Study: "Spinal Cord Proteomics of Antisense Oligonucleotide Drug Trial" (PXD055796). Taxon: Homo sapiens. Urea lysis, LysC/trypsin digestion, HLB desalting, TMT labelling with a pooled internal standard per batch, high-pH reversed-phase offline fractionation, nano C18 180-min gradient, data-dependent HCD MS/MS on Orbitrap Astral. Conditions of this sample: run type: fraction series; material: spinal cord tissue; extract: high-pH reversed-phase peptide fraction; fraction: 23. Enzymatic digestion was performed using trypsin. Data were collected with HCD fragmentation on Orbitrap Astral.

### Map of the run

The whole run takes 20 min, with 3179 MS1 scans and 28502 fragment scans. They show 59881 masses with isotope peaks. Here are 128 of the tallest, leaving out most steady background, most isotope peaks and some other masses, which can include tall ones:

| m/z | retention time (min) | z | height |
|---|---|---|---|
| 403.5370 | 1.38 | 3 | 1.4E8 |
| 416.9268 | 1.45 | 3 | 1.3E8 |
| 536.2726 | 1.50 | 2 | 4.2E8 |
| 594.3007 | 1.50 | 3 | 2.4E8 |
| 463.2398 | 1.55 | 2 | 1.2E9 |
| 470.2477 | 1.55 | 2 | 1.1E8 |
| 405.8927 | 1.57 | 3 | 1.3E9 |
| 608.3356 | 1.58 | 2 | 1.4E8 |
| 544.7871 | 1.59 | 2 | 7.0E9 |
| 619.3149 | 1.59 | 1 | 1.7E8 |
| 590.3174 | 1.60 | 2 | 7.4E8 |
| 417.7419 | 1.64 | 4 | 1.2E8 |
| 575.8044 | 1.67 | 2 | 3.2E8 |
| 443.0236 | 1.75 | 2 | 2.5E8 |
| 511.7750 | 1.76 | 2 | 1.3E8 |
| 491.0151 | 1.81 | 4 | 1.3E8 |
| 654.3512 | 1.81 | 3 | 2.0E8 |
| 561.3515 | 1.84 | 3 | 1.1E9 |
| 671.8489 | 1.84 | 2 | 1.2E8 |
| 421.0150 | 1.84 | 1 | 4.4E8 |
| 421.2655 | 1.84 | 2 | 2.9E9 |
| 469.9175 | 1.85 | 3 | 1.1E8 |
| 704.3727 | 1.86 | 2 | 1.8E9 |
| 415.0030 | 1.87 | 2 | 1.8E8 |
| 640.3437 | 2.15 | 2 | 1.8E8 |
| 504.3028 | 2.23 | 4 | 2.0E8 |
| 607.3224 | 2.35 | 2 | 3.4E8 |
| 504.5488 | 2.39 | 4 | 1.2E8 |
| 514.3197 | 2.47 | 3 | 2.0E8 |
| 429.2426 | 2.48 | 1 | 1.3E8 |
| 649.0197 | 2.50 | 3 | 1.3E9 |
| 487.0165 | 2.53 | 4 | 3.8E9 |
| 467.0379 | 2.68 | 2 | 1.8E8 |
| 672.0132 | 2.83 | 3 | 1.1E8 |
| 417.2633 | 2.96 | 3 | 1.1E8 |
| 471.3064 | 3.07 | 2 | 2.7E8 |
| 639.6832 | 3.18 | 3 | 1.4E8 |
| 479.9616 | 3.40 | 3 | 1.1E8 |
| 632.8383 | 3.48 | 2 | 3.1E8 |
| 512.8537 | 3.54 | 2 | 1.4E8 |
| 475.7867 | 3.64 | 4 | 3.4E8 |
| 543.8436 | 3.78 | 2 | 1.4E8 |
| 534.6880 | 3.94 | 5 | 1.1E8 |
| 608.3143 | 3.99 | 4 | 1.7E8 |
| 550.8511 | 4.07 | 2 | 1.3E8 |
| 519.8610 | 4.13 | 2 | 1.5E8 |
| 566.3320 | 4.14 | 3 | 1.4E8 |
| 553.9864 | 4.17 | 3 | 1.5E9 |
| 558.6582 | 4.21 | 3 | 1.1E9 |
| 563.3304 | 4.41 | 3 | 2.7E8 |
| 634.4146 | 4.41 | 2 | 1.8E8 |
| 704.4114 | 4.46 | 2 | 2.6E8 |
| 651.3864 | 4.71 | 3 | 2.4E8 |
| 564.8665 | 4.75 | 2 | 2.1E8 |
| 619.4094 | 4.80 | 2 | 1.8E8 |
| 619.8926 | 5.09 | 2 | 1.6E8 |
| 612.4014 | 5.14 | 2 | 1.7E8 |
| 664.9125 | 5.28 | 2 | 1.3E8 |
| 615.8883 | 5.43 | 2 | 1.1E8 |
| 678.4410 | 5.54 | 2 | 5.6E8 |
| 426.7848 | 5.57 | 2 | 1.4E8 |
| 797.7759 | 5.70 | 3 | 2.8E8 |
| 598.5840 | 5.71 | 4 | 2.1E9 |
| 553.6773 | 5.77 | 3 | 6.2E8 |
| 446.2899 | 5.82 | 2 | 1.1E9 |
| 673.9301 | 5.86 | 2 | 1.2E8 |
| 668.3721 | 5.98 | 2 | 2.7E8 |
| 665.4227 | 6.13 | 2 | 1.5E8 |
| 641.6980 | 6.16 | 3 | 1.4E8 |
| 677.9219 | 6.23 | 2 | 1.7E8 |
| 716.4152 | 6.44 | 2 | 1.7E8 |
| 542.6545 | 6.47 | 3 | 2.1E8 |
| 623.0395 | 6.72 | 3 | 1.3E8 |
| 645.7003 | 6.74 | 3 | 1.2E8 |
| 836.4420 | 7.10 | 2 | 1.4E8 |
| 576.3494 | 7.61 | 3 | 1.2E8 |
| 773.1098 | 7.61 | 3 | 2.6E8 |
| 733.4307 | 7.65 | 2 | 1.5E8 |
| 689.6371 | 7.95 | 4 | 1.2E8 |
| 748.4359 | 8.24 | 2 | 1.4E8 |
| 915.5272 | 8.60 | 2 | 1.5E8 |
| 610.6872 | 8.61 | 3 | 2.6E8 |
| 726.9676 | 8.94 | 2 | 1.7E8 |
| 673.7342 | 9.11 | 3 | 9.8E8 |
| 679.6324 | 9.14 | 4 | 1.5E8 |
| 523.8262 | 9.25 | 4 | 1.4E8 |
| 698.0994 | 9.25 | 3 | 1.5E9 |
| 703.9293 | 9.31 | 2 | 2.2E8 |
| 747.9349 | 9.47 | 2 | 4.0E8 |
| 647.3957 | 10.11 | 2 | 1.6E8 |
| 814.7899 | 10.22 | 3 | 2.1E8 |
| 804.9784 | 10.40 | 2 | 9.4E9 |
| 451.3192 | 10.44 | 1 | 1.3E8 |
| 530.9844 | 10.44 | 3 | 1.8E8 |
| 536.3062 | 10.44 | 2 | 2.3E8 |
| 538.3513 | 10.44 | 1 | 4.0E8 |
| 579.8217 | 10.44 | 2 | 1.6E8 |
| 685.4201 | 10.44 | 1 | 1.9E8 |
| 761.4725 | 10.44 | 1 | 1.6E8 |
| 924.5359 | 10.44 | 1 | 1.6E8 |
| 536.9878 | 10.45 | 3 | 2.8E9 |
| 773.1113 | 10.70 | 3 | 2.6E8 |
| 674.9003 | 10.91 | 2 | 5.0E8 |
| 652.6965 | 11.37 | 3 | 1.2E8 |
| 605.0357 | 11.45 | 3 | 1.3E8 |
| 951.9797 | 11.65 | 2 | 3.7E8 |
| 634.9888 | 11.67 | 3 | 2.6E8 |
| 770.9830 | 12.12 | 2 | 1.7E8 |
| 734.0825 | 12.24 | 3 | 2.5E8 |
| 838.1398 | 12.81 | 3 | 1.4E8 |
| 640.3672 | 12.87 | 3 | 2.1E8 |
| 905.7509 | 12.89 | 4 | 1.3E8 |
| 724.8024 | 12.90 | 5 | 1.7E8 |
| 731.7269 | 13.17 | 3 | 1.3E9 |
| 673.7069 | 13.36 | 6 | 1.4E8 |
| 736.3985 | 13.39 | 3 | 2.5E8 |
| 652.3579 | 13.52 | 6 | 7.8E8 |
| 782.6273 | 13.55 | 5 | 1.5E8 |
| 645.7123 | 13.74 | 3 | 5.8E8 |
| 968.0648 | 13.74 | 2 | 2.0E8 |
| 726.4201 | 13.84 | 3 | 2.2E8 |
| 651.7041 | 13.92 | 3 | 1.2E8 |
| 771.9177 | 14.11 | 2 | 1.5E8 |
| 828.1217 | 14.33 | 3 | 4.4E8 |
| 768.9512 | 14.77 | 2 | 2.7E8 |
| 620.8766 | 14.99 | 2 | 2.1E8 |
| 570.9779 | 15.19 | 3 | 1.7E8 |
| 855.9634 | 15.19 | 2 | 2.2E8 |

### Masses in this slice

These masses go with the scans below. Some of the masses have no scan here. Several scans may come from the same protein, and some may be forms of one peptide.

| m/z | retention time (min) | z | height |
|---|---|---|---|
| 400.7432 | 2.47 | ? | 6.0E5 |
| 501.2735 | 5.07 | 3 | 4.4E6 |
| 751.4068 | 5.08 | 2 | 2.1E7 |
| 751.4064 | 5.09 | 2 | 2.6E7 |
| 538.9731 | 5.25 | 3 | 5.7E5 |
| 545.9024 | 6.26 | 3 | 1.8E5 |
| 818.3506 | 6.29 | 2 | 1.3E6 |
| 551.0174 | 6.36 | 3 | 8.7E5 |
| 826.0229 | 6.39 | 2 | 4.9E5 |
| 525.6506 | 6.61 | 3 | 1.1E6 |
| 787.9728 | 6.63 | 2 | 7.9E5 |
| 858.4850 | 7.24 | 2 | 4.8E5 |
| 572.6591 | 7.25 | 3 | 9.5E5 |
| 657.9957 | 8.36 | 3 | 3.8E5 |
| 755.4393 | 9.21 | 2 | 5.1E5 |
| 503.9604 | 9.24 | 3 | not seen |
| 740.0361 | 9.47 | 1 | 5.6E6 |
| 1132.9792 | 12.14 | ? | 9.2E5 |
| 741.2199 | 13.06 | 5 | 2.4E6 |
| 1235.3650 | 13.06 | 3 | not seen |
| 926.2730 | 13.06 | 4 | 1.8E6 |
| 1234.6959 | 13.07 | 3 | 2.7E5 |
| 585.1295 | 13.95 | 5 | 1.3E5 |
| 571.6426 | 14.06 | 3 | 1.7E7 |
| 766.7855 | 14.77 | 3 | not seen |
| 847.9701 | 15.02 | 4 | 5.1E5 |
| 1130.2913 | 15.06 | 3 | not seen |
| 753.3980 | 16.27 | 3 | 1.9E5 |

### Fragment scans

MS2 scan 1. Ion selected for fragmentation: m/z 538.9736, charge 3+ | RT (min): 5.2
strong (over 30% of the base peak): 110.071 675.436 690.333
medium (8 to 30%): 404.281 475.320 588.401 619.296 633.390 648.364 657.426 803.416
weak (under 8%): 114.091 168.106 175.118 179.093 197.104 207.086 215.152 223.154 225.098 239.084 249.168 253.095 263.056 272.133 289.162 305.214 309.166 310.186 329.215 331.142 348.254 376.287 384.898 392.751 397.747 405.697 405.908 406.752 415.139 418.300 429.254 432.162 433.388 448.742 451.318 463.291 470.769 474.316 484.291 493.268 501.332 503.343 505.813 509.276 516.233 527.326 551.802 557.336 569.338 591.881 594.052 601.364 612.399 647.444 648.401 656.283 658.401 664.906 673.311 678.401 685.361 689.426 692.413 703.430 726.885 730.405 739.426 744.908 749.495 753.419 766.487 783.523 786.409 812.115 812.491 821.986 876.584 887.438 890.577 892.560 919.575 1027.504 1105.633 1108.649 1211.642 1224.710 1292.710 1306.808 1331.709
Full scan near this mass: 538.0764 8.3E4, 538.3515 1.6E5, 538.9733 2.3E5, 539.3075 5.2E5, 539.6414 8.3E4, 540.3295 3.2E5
Peak identities:
- y1, 175.118
- y2, 289.162
- y3 2+, 225.098
- y5, 619.296
- y6, 690.333
- y7, 803.416
- y9, 1027.504
- y11, 1211.642
- b1, 404.281
- b2, 475.320
- b3, 588.401
- b4, 675.436
- b5, 812.491
- b5 2+, 406.752
- b6 2+, 463.291
- b8 2+, 527.326
- y2-NH3, 272.133
- y3-NH3, 432.162
- y6-NH3, 673.311
- b4-H2O, 657.426
- b5-H2O 2+, 397.747
- a1, 376.287
- GLC[Carbamidomethyl] internal, 331.142
- imm. H, 110.071
- whole tag, 305.214
Peptide candidates:
- [TMTpro]-VALSHIAGLC[Carbamidomethyl]NR [0.99]
Source protein: Sodium/potassium-transporting ATPase subunit alpha-3 (ATP1A3, P13637)

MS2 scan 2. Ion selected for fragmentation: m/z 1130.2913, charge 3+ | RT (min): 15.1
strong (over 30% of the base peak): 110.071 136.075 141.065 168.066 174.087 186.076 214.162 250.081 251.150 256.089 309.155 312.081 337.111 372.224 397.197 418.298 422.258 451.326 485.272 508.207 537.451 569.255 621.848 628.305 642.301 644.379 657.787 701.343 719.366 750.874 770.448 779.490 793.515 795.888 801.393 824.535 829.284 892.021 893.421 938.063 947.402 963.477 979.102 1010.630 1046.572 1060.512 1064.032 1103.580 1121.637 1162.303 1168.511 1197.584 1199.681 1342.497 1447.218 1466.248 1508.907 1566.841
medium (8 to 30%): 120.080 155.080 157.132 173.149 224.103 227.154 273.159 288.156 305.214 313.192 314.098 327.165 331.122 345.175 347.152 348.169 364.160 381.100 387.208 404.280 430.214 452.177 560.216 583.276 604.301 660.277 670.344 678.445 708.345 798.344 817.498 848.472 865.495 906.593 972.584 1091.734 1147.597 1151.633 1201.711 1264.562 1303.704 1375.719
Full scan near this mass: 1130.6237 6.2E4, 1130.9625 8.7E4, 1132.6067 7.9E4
Peak identities:
- y1, 451.326
- y5, 793.515
- y6, 906.593
- b4, 719.366
- b10 2+, 701.343
- b11 2+, 750.874
- b12 2+, 801.393
- b17 2+, 1064.032
- b8-H2O 2+, 583.276
- imm. H, 110.071
- imm. F, 120.080
- whole tag, 305.214
Peptide candidates:
- [TMTpro]-NDANPETHAFVTSPEIVTALAIAGTLK[TMTpro] [0.90]
Source protein: Aconitate hydratase, mitochondrial (ACO2, Q99798)

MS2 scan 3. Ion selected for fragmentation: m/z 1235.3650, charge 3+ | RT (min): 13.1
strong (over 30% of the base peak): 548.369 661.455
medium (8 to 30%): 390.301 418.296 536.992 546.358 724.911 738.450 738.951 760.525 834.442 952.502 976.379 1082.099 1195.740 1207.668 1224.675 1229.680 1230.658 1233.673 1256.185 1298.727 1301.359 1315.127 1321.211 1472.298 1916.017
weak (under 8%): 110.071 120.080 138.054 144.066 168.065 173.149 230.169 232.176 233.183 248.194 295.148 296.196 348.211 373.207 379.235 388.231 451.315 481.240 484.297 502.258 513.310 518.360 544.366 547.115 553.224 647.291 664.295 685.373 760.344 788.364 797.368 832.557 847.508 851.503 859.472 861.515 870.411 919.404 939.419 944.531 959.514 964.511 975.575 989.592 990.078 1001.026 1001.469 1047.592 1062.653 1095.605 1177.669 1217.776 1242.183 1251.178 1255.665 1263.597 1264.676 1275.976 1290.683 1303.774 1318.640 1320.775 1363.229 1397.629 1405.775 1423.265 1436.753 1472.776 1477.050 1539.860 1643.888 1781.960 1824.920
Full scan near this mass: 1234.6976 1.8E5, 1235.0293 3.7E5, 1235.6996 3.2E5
Peak identities:
- y1, 451.315
- y2, 548.369
- y3, 661.455
- y4, 760.525
- b1, 418.296
- b2, 546.358
- b5, 944.531
- b7 2+, 738.450
- b9 2+, 851.503
- b11 2+, 989.592
- b16 2+, 1264.676
- b17 2+, 1321.211
- b16-H2O 2+, 1255.665
- b16-NH3 2+, 1256.185
- b18-NH3 2+, 1363.229
- a1, 390.301
- a2, 518.360
- imm. H, 110.071
- imm. F, 120.080
- b7 2+ isotope, 738.951
Peptide candidates:
- [TMTpro]-IQFHNVK[TMTpro]PEYLDAYNSLTEAVLPK[TMTpro] selected as M+2 [0.98]
Source protein: Protein NipSnap homolog 1 (NIPSNAP1, Q9BPW8)

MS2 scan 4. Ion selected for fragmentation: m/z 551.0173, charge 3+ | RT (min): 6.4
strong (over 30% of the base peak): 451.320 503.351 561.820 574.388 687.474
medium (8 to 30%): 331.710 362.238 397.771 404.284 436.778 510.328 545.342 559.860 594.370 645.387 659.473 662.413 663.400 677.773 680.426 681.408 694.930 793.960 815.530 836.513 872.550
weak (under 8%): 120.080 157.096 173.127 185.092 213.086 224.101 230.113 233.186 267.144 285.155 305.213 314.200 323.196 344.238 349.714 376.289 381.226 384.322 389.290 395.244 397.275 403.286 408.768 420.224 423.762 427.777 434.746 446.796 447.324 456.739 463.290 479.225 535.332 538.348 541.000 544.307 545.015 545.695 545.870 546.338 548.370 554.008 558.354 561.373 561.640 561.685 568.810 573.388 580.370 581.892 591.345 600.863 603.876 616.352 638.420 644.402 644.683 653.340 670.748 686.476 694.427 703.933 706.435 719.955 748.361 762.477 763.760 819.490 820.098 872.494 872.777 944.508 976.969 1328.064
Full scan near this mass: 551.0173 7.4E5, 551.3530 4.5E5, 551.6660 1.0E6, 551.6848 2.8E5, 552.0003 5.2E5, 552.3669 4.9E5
Peak identities:
- y1, 451.320
- y3, 680.426
- y5, 836.513
- b1, 404.284
- b2, 503.351
- b3, 574.388
- b4, 687.474
- b5, 815.530
- b6, 872.550
- y3-H2O, 662.413
- y3-NH3, 663.400
- y3-H2O 2+, 331.710
- y5-NH3, 819.490
- a1, 376.289
- a4, 659.473
- prec-H2O 3+, 545.015
- prec-NH3 3+, 545.342
- GV internal, 157.096
- QT internal, 230.113
- QGV internal, 285.155
- whole tag, 305.213
Peptide candidates:
- [TMTpro]-VVAIQGVQTK[TMTpro] [0.99]
Source protein: Fibroblast growth factor 13 (FGF13, Q92913)

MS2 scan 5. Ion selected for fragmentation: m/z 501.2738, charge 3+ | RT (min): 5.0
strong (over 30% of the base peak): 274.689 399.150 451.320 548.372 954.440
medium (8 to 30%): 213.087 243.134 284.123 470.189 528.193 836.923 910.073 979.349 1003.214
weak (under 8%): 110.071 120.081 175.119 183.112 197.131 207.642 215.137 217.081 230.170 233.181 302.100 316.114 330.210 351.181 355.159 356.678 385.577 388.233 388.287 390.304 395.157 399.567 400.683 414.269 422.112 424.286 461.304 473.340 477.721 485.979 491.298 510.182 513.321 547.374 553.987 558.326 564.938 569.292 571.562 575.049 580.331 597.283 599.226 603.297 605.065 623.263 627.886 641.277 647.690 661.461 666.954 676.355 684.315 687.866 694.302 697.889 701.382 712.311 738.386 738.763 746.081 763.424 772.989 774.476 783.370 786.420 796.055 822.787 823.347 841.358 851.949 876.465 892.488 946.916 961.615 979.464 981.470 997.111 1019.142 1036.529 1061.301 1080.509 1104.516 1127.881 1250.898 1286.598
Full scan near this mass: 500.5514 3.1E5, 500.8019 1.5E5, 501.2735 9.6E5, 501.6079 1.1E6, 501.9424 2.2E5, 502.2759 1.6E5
Peak identities:
- y1, 451.320
- y2, 548.372
- y2 2+, 274.689
- y3, 661.461
- b2, 243.134
- b6, 597.283
- b7, 712.311
- b8, 841.358
- b9, 954.440
- b7-H2O, 694.302
- b8-H2O, 823.347
- a2, 215.137
- a6, 569.292
- a7, 684.315
- APD internal, 284.123
- DAD internal, 302.100
- ADE internal, 316.114
- APDA internal, 355.159
- PDAD internal, 399.150
- PDADE internal, 528.193
- PDADEL internal, 641.277
Peptide candidates:
- LEAPDADELPK[TMTpro] [0.99]
Source protein: Aconitate hydratase, mitochondrial (ACO2, Q99798)

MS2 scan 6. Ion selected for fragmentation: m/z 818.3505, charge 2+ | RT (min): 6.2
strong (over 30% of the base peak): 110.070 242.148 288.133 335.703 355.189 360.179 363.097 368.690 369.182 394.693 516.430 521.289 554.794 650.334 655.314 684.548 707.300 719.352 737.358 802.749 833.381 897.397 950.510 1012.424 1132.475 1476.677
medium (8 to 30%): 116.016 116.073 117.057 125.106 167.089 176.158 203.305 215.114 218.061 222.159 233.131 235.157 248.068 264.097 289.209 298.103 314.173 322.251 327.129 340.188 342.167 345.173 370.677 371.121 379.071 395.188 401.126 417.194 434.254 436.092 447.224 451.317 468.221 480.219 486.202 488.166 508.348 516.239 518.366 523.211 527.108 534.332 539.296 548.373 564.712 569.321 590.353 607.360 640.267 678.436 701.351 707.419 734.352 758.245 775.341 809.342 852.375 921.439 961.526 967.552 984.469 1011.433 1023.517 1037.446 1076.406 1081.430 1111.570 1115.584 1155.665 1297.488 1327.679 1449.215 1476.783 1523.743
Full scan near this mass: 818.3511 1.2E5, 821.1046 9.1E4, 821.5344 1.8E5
Peak identities:
- b1, 434.254
- b2, 521.289
- b3, 650.334
- b4, 737.358
- b5, 897.397
- b6, 1012.424
- y4-NH3, 447.224
- b4-H2O, 719.352
- prec-H2O 2+, 809.342
Peptide candidates:
- [TMTpro]-ESESC[Carbamidomethyl]DC[Carbamidomethyl]LQGF [0.98]
Source protein: Tubulin beta-2A chain (TUBB2A, Q13885) (or a close relative)

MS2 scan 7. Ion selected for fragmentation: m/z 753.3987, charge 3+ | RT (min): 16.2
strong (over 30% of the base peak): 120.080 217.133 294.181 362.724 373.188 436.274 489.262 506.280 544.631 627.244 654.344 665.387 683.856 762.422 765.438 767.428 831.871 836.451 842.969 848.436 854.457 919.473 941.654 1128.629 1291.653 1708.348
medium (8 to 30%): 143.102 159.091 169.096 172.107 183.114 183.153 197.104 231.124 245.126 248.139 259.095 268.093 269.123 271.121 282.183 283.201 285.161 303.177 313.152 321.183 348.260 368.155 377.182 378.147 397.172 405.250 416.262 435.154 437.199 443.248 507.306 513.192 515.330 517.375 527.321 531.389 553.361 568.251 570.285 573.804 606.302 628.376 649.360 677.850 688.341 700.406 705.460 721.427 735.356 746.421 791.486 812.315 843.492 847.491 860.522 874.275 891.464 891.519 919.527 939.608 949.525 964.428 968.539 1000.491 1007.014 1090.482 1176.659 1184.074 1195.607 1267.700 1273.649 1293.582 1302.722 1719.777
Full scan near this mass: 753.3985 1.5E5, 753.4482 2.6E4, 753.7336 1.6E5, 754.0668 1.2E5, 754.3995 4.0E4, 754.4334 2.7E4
Peak identities:
- y5, 606.302
- y6, 735.356
- y7, 848.436
- y8, 919.473
- y11, 1291.653
- b3, 654.344
- b4, 767.428
- b5, 854.457
- y11-H2O, 1273.649
- b2-H2O, 489.262
- b5-H2O, 836.451
- b6-H2O, 949.525
- imm. F, 120.080
Peptide candidates:
- [TMTpro]-SDFLSLPFQAIEC[Carbamidomethyl]SLAR [0.99]
Source protein: Tudor and KH domain-containing protein (TDRKH, Q9Y2W6)

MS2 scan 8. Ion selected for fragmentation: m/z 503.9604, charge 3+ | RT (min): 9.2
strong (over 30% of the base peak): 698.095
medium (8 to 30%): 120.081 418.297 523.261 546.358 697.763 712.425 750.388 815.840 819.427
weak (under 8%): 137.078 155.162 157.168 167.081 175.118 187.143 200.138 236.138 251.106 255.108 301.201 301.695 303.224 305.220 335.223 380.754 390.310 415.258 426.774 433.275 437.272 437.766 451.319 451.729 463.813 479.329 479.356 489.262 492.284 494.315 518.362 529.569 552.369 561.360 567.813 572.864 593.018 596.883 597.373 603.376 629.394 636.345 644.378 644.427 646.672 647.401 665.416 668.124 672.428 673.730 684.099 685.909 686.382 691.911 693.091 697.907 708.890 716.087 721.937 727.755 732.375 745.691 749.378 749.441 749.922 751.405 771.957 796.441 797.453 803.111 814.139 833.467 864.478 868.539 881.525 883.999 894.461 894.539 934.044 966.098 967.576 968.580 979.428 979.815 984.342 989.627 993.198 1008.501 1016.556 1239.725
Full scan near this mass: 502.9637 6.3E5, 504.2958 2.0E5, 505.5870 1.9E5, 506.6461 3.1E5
Peak identities:
- y1, 175.118
- y4, 523.261
- y5, 636.345
- y6, 750.388
- b1, 418.297
- b2, 546.358
- b3, 647.401
- y6-H2O, 732.375
- b3-H2O, 629.394
- a2, 518.362
- imm. F, 120.081
Peptide candidates:
- [TMTpro]-LQTINLSFNR [0.99]
Source protein: Leucine-rich repeat-containing protein 40 (LRRC40, Q9H9A6)

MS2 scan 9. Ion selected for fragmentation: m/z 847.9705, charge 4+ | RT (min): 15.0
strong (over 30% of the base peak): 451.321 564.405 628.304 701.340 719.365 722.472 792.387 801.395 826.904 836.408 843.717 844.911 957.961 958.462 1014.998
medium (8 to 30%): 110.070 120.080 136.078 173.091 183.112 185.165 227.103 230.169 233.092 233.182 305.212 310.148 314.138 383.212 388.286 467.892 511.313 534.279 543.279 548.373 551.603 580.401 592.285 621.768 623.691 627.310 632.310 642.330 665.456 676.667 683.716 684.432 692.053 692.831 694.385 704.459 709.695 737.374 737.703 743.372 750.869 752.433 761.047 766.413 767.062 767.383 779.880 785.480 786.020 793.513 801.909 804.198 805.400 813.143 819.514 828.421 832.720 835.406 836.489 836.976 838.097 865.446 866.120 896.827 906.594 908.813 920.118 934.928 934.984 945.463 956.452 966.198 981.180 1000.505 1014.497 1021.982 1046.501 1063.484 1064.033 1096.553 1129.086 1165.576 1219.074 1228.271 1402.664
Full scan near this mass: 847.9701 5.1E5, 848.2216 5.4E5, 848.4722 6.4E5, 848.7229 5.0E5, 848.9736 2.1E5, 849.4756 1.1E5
Same neutral mass as scan 2, in a different charge state and at about the same time. The peaks in common include scan 2's b4, b10 2+, b11 2+, b12 2+, b17 2+, y1, y5 and y6.
Peak identities:
- y1, 451.321
- y2, 564.405
- y3, 665.456
- y4, 722.472
- y5, 793.513
- y6, 906.594
- b2, 534.279
- b4, 719.365
- b6, 945.463
- b7, 1046.501
- b8 2+, 592.285
- b10 2+, 701.340
- b11 2+, 750.869
- b12 2+, 801.395
- b13 2+, 844.911
- b15 2+, 957.961
- b16 2+, 1014.497
- b17 2+, 1064.033
- y4-H2O, 704.459
- b8-H2O, 1165.576
- b10-NH3 2+, 692.831
- b12-H2O 2+, 792.387
- b13-NH3 2+, 836.408
- prec-NH3 4+, 843.717
- TA internal, 173.091
- PE internal, 227.103
- THA internal, 310.148
- imm. H, 110.070
- imm. F, 120.080
- whole tag, 305.212
- b15 2+ isotope, 958.462
- b16 2+ isotope, 1014.998
Peptide candidates:
- [TMTpro]-NDANPETHAFVTSPEIVTALAIAGTLK[TMTpro] [0.99]
Source protein: Aconitate hydratase, mitochondrial (ACO2, Q99798)

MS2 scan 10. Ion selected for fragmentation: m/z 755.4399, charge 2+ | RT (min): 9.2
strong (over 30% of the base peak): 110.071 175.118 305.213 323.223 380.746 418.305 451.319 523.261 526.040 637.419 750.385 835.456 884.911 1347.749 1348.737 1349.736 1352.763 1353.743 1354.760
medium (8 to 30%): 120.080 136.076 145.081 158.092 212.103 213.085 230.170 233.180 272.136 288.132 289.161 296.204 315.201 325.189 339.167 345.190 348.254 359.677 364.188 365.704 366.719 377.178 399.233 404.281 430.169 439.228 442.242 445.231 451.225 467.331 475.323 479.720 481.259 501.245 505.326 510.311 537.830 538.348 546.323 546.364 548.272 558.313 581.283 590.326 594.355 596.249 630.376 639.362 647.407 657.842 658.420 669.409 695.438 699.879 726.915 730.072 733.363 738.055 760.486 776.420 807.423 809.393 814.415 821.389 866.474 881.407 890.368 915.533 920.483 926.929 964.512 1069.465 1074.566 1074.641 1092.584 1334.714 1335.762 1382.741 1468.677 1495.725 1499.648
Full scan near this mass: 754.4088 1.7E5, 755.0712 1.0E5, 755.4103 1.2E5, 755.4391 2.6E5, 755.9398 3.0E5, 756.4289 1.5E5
Same neutral mass as scan 8, at another charge and at about the same time. The peaks in common include that scan's b1, b2, b3, y1, y4 and y6.
Peak identities:
- y1, 175.118
- y2, 289.161
- y4, 523.261
- y6, 750.385
- y8, 964.512
- y9, 1092.584
- b1, 418.305
- b2, 546.364
- b3, 647.407
- b4, 760.486
- b7, 1074.641
- b9, 1335.762
- y1-NH3, 158.092
- y2-NH3, 272.136
- y6-NH3, 733.363
- y9-H2O, 1074.566
- b3-NH3, 630.376
- imm. F, 120.080
- whole tag, 305.213
Peptide candidates:
- [TMTpro]-LQTINLSFNR [0.99]
Source protein: Leucine-rich repeat-containing protein 40 (LRRC40, Q9H9A6)

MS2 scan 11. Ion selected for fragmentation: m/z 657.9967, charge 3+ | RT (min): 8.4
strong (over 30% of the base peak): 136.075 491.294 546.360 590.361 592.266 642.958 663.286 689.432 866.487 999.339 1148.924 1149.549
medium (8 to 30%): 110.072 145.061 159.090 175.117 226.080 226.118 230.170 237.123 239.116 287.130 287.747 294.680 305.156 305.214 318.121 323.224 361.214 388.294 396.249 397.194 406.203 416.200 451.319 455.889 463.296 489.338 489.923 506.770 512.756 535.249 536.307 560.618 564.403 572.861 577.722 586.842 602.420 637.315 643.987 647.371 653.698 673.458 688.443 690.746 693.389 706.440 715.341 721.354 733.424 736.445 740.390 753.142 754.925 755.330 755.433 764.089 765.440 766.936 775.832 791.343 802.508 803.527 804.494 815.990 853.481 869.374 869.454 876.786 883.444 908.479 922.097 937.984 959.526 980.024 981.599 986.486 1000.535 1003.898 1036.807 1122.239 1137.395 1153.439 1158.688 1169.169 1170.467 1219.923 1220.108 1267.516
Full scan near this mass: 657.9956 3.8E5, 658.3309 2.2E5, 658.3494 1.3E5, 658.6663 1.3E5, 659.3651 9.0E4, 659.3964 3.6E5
Peak identities:
- y1, 175.117
- y4, 406.203
- y5, 535.249
- y6, 592.266
- y7, 755.330
- y8, 869.374
- y11, 1170.467
- b1, 491.294
- b2, 590.361
- b3, 689.432
- b4, 802.508
- y11-NH3, 1153.439
- a1, 463.296
- prec 2+, 986.486
- imm. Y, 136.075
- imm. W, 159.090
- whole tag, 305.214
Peptide candidates:
- [TMTpro]-WVVIGDENYGEGSSR [0.99]
Source protein: Aconitate hydratase, mitochondrial (ACO2, Q99798)

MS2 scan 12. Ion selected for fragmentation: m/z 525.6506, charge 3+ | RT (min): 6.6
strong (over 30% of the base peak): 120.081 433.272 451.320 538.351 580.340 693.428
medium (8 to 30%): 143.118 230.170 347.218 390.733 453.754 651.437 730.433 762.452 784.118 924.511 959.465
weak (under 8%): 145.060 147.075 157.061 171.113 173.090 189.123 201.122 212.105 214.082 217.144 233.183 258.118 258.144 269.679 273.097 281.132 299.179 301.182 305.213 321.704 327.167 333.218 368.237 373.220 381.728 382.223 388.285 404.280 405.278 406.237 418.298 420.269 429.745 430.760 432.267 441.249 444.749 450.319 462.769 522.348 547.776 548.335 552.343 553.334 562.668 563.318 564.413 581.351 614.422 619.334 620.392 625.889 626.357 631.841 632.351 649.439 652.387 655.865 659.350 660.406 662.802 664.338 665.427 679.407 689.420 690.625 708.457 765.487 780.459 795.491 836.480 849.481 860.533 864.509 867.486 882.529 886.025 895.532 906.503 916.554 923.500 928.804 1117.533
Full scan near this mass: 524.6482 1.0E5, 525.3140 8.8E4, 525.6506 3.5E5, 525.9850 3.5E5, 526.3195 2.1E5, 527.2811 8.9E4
Peak identities:
- y1, 451.320
- y2, 538.351
- y2 2+, 269.679
- y3, 651.437
- y4, 708.457
- y5, 795.491
- y6, 882.529
- b1, 433.272
- b2, 580.340
- b3, 693.428
- b4, 780.459
- b5, 867.486
- b6, 924.511
- y6-H2O, 864.509
- b2-NH3, 563.318
- b4-H2O, 762.452
- b5-H2O, 849.481
- b6-H2O, 906.503
- a1, 405.278
- a2, 552.343
- a3, 665.427
- GL-CO internal, 143.118
- SG internal, 145.060
- GL internal, 171.113
- IS internal, 201.122
- SGL internal, 258.144
- imm. F, 120.081
- whole tag, 305.213
Peptide candidates:
- [TMTpro]-QFISSGLSK[TMTpro] [0.99]
Source protein: Aconitate hydratase, mitochondrial (ACO2, Q99798)

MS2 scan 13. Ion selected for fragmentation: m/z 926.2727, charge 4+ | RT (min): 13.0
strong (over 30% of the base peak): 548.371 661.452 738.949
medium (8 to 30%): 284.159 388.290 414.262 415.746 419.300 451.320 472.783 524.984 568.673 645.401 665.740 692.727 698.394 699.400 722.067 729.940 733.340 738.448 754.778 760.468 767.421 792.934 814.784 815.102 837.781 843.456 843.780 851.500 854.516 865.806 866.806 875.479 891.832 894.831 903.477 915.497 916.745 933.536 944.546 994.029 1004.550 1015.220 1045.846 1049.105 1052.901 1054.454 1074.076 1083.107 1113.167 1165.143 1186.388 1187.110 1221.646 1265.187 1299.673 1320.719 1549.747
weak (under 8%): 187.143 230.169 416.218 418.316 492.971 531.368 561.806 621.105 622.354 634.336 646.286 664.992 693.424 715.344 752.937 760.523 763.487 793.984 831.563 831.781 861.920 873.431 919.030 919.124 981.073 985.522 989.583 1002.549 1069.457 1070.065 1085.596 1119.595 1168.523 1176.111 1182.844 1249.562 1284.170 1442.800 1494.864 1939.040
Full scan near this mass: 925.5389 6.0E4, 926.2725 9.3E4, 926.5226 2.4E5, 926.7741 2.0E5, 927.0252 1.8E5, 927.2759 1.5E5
Peak identities:
- y1, 451.320
- y2, 548.371
- y3, 661.452
- y4, 760.523
- y5, 831.563
- y22 3+, 1052.901
- b3, 693.424
- b4 2+, 415.746
- b7 2+, 738.448
- b8 3+, 524.984
- b9 2+, 851.500
- b10 3+, 622.354
- b11 2+, 989.583
- b12 3+, 698.394
- b13 3+, 722.067
- b16 3+, 843.456
- b7-NH3 2+, 729.940
- b11-NH3 2+, 981.073
- b13-NH3 2+, 1074.076
- b7 2+ isotope, 738.949
Peptide candidates:
- [TMTpro]-IQFHNVK[TMTpro]PEYLDAYNSLTEAVLPK[TMTpro] [0.99]
Source protein: Protein NipSnap homolog 1 (NIPSNAP1, Q9BPW8)

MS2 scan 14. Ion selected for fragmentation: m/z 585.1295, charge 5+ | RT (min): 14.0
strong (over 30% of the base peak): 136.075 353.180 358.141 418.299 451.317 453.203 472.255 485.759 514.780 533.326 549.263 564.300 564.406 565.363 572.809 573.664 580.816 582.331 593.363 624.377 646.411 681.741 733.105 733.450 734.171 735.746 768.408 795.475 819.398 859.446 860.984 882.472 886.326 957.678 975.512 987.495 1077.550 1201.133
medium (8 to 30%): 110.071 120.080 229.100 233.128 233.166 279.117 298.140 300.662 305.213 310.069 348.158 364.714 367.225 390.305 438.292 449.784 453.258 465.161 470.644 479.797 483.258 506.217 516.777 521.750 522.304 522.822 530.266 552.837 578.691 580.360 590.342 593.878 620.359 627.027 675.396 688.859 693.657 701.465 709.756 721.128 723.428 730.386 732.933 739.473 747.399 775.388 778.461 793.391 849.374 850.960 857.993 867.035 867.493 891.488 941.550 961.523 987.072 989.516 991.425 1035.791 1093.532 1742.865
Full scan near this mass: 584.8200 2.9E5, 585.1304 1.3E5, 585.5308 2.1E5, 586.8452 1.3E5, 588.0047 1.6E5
Peak identities:
- y1, 451.317
- y2, 564.406
- y3, 701.465
- y8 2+, 593.363
- y10 2+, 723.428
- b1, 418.299
- b2, 533.326
- b3, 646.411
- b4, 733.450
- b6, 961.523
- y13-H2O 2+, 857.993
- a1, 390.305
- imm. H, 110.071
- imm. Y, 136.075
- whole tag, 305.213
Peptide candidates:
- [TMTpro]-LDLSNNDISSLPYSLGNLHLK[TMTpro] [0.99]
Source protein: Leucine-rich repeat-containing protein 40 (LRRC40, Q9H9A6)

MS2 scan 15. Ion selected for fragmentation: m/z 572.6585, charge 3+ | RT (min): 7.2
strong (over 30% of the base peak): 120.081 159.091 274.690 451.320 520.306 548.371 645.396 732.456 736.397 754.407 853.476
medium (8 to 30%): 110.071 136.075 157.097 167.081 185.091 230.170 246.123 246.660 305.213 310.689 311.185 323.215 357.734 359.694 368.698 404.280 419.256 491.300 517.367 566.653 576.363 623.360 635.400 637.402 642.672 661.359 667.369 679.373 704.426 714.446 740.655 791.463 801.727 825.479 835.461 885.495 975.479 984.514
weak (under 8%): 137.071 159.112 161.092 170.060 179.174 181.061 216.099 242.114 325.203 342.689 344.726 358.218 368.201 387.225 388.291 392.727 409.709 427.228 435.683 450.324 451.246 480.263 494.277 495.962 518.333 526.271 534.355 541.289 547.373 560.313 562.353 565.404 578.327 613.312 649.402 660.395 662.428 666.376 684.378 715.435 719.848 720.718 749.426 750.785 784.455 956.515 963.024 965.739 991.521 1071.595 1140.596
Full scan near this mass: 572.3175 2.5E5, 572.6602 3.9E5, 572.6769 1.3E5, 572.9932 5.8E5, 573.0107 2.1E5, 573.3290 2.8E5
Peak identities:
- y1, 451.320
- y2, 548.371
- y2 2+, 274.690
- y3, 635.400
- y4, 732.456
- b1, 419.256
- b2, 520.306
- b3, 667.369
- b4, 754.407
- b5, 853.476
- b6, 984.514
- y4-H2O, 714.446
- y4-NH3, 715.435
- y4-NH3 2+, 358.218
- b4-H2O, 736.397
- b5-H2O, 835.461
- a5, 825.479
- a6, 956.515
- prec-H2O 3+, 566.653
- PS-CO internal, 157.097
- PS-H2O internal, 167.081
- PS internal, 185.091
- imm. F, 120.081
- whole tag, 305.213
Peptide candidates:
- [TMTpro]-NTFSVMPSPK[TMTpro] [0.99]
Source protein: Tubulin beta-2A chain (TUBB2A, Q13885) (or a close relative)

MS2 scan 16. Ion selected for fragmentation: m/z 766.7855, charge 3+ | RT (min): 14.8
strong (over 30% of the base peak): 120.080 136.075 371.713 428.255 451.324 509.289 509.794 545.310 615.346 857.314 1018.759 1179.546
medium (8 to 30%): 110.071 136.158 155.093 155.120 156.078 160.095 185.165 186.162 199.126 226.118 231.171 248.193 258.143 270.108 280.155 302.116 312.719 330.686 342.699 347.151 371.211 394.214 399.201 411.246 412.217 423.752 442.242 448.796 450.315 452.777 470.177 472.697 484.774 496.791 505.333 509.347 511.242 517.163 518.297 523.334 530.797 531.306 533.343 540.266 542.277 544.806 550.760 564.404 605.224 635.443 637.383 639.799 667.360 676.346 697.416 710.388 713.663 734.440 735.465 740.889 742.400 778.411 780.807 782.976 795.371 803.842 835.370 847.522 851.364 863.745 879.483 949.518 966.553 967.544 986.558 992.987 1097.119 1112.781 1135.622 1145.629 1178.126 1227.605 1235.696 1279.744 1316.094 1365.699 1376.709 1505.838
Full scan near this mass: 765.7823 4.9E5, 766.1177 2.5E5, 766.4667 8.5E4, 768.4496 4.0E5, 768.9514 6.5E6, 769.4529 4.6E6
Peak identities: -
Peptide candidates: no confident match

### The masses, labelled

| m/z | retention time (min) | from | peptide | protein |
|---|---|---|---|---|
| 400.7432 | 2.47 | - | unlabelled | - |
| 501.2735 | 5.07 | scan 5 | LEAPDADELPK[TMTpro] | ACO2 |
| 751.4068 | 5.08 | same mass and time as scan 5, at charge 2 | LEAPDADELPK[TMTpro] | ACO2 |
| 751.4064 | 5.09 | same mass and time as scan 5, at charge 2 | LEAPDADELPK[TMTpro] | ACO2 |
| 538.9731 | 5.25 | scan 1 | [TMTpro]-VALSHIAGLC[Carbamidomethyl]NR | ATP1A3 |
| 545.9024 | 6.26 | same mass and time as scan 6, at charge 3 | [TMTpro]-ESESC[Carbamidomethyl]DC[Carbamidomethyl]LQGF | TUBB2A (or a close relative) |
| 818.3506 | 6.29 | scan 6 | [TMTpro]-ESESC[Carbamidomethyl]DC[Carbamidomethyl]LQGF | TUBB2A (or a close relative) |
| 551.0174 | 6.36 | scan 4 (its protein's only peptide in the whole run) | [TMTpro]-VVAIQGVQTK[TMTpro] | FGF13 (rests on one peptide) |
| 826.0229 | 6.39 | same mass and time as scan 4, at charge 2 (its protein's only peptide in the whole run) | [TMTpro]-VVAIQGVQTK[TMTpro] | FGF13 (rests on one peptide) |
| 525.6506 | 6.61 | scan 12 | [TMTpro]-QFISSGLSK[TMTpro] | ACO2 |
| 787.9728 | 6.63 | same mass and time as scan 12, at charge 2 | [TMTpro]-QFISSGLSK[TMTpro] | ACO2 |
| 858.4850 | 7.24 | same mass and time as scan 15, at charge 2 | [TMTpro]-NTFSVMPSPK[TMTpro] | TUBB2A (or a close relative) |
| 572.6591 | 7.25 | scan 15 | [TMTpro]-NTFSVMPSPK[TMTpro] | TUBB2A (or a close relative) |
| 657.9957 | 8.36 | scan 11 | [TMTpro]-WVVIGDENYGEGSSR | ACO2 |
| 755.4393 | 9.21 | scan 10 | [TMTpro]-LQTINLSFNR | LRRC40 |
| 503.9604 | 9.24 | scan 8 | [TMTpro]-LQTINLSFNR | LRRC40 |
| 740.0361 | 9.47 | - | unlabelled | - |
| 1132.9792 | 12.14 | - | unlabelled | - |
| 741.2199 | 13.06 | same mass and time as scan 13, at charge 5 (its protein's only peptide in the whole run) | [TMTpro]-IQFHNVK[TMTpro]PEYLDAYNSLTEAVLPK[TMTpro] | NIPSNAP1 (rests on one peptide) |
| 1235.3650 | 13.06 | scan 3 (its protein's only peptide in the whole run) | [TMTpro]-IQFHNVK[TMTpro]PEYLDAYNSLTEAVLPK[TMTpro] selected as M+2 | NIPSNAP1 (rests on one peptide) |
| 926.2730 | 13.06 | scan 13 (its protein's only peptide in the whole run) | [TMTpro]-IQFHNVK[TMTpro]PEYLDAYNSLTEAVLPK[TMTpro] | NIPSNAP1 (rests on one peptide) |
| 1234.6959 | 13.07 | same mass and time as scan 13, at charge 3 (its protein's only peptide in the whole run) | [TMTpro]-IQFHNVK[TMTpro]PEYLDAYNSLTEAVLPK[TMTpro] | NIPSNAP1 (rests on one peptide) |
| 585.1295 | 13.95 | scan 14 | [TMTpro]-LDLSNNDISSLPYSLGNLHLK[TMTpro] | LRRC40 |
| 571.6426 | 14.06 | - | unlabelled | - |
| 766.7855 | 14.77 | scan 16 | unlabelled | - |
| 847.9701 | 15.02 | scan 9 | [TMTpro]-NDANPETHAFVTSPEIVTALAIAGTLK[TMTpro] | ACO2 |
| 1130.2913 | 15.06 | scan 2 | [TMTpro]-NDANPETHAFVTSPEIVTALAIAGTLK[TMTpro] | ACO2 |
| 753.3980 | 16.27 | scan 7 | [TMTpro]-SDFLSLPFQAIEC[Carbamidomethyl]SLAR | TDRKH |

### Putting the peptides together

- Scans 2, 5, 9, 11 and 12: 4 peptides of Aconitate hydratase, mitochondrial (ACO2, Q99798). These scans cover residues 109-117, 480-506, 524-534 and 657-671 of its 780 residues.
- Scans 6 and 15: 2 peptides of Tubulin beta-2A chain (TUBB2A, Q13885). These scans cover residues 123-133 and 165-174 of its 445 residues. Each could also come from a close relative.
- Scans 8, 10 and 14: 2 peptides of Leucine-rich repeat-containing protein 40 (LRRC40, Q9H9A6). These scans cover residues 317-337 and 497-506 of its 602 residues.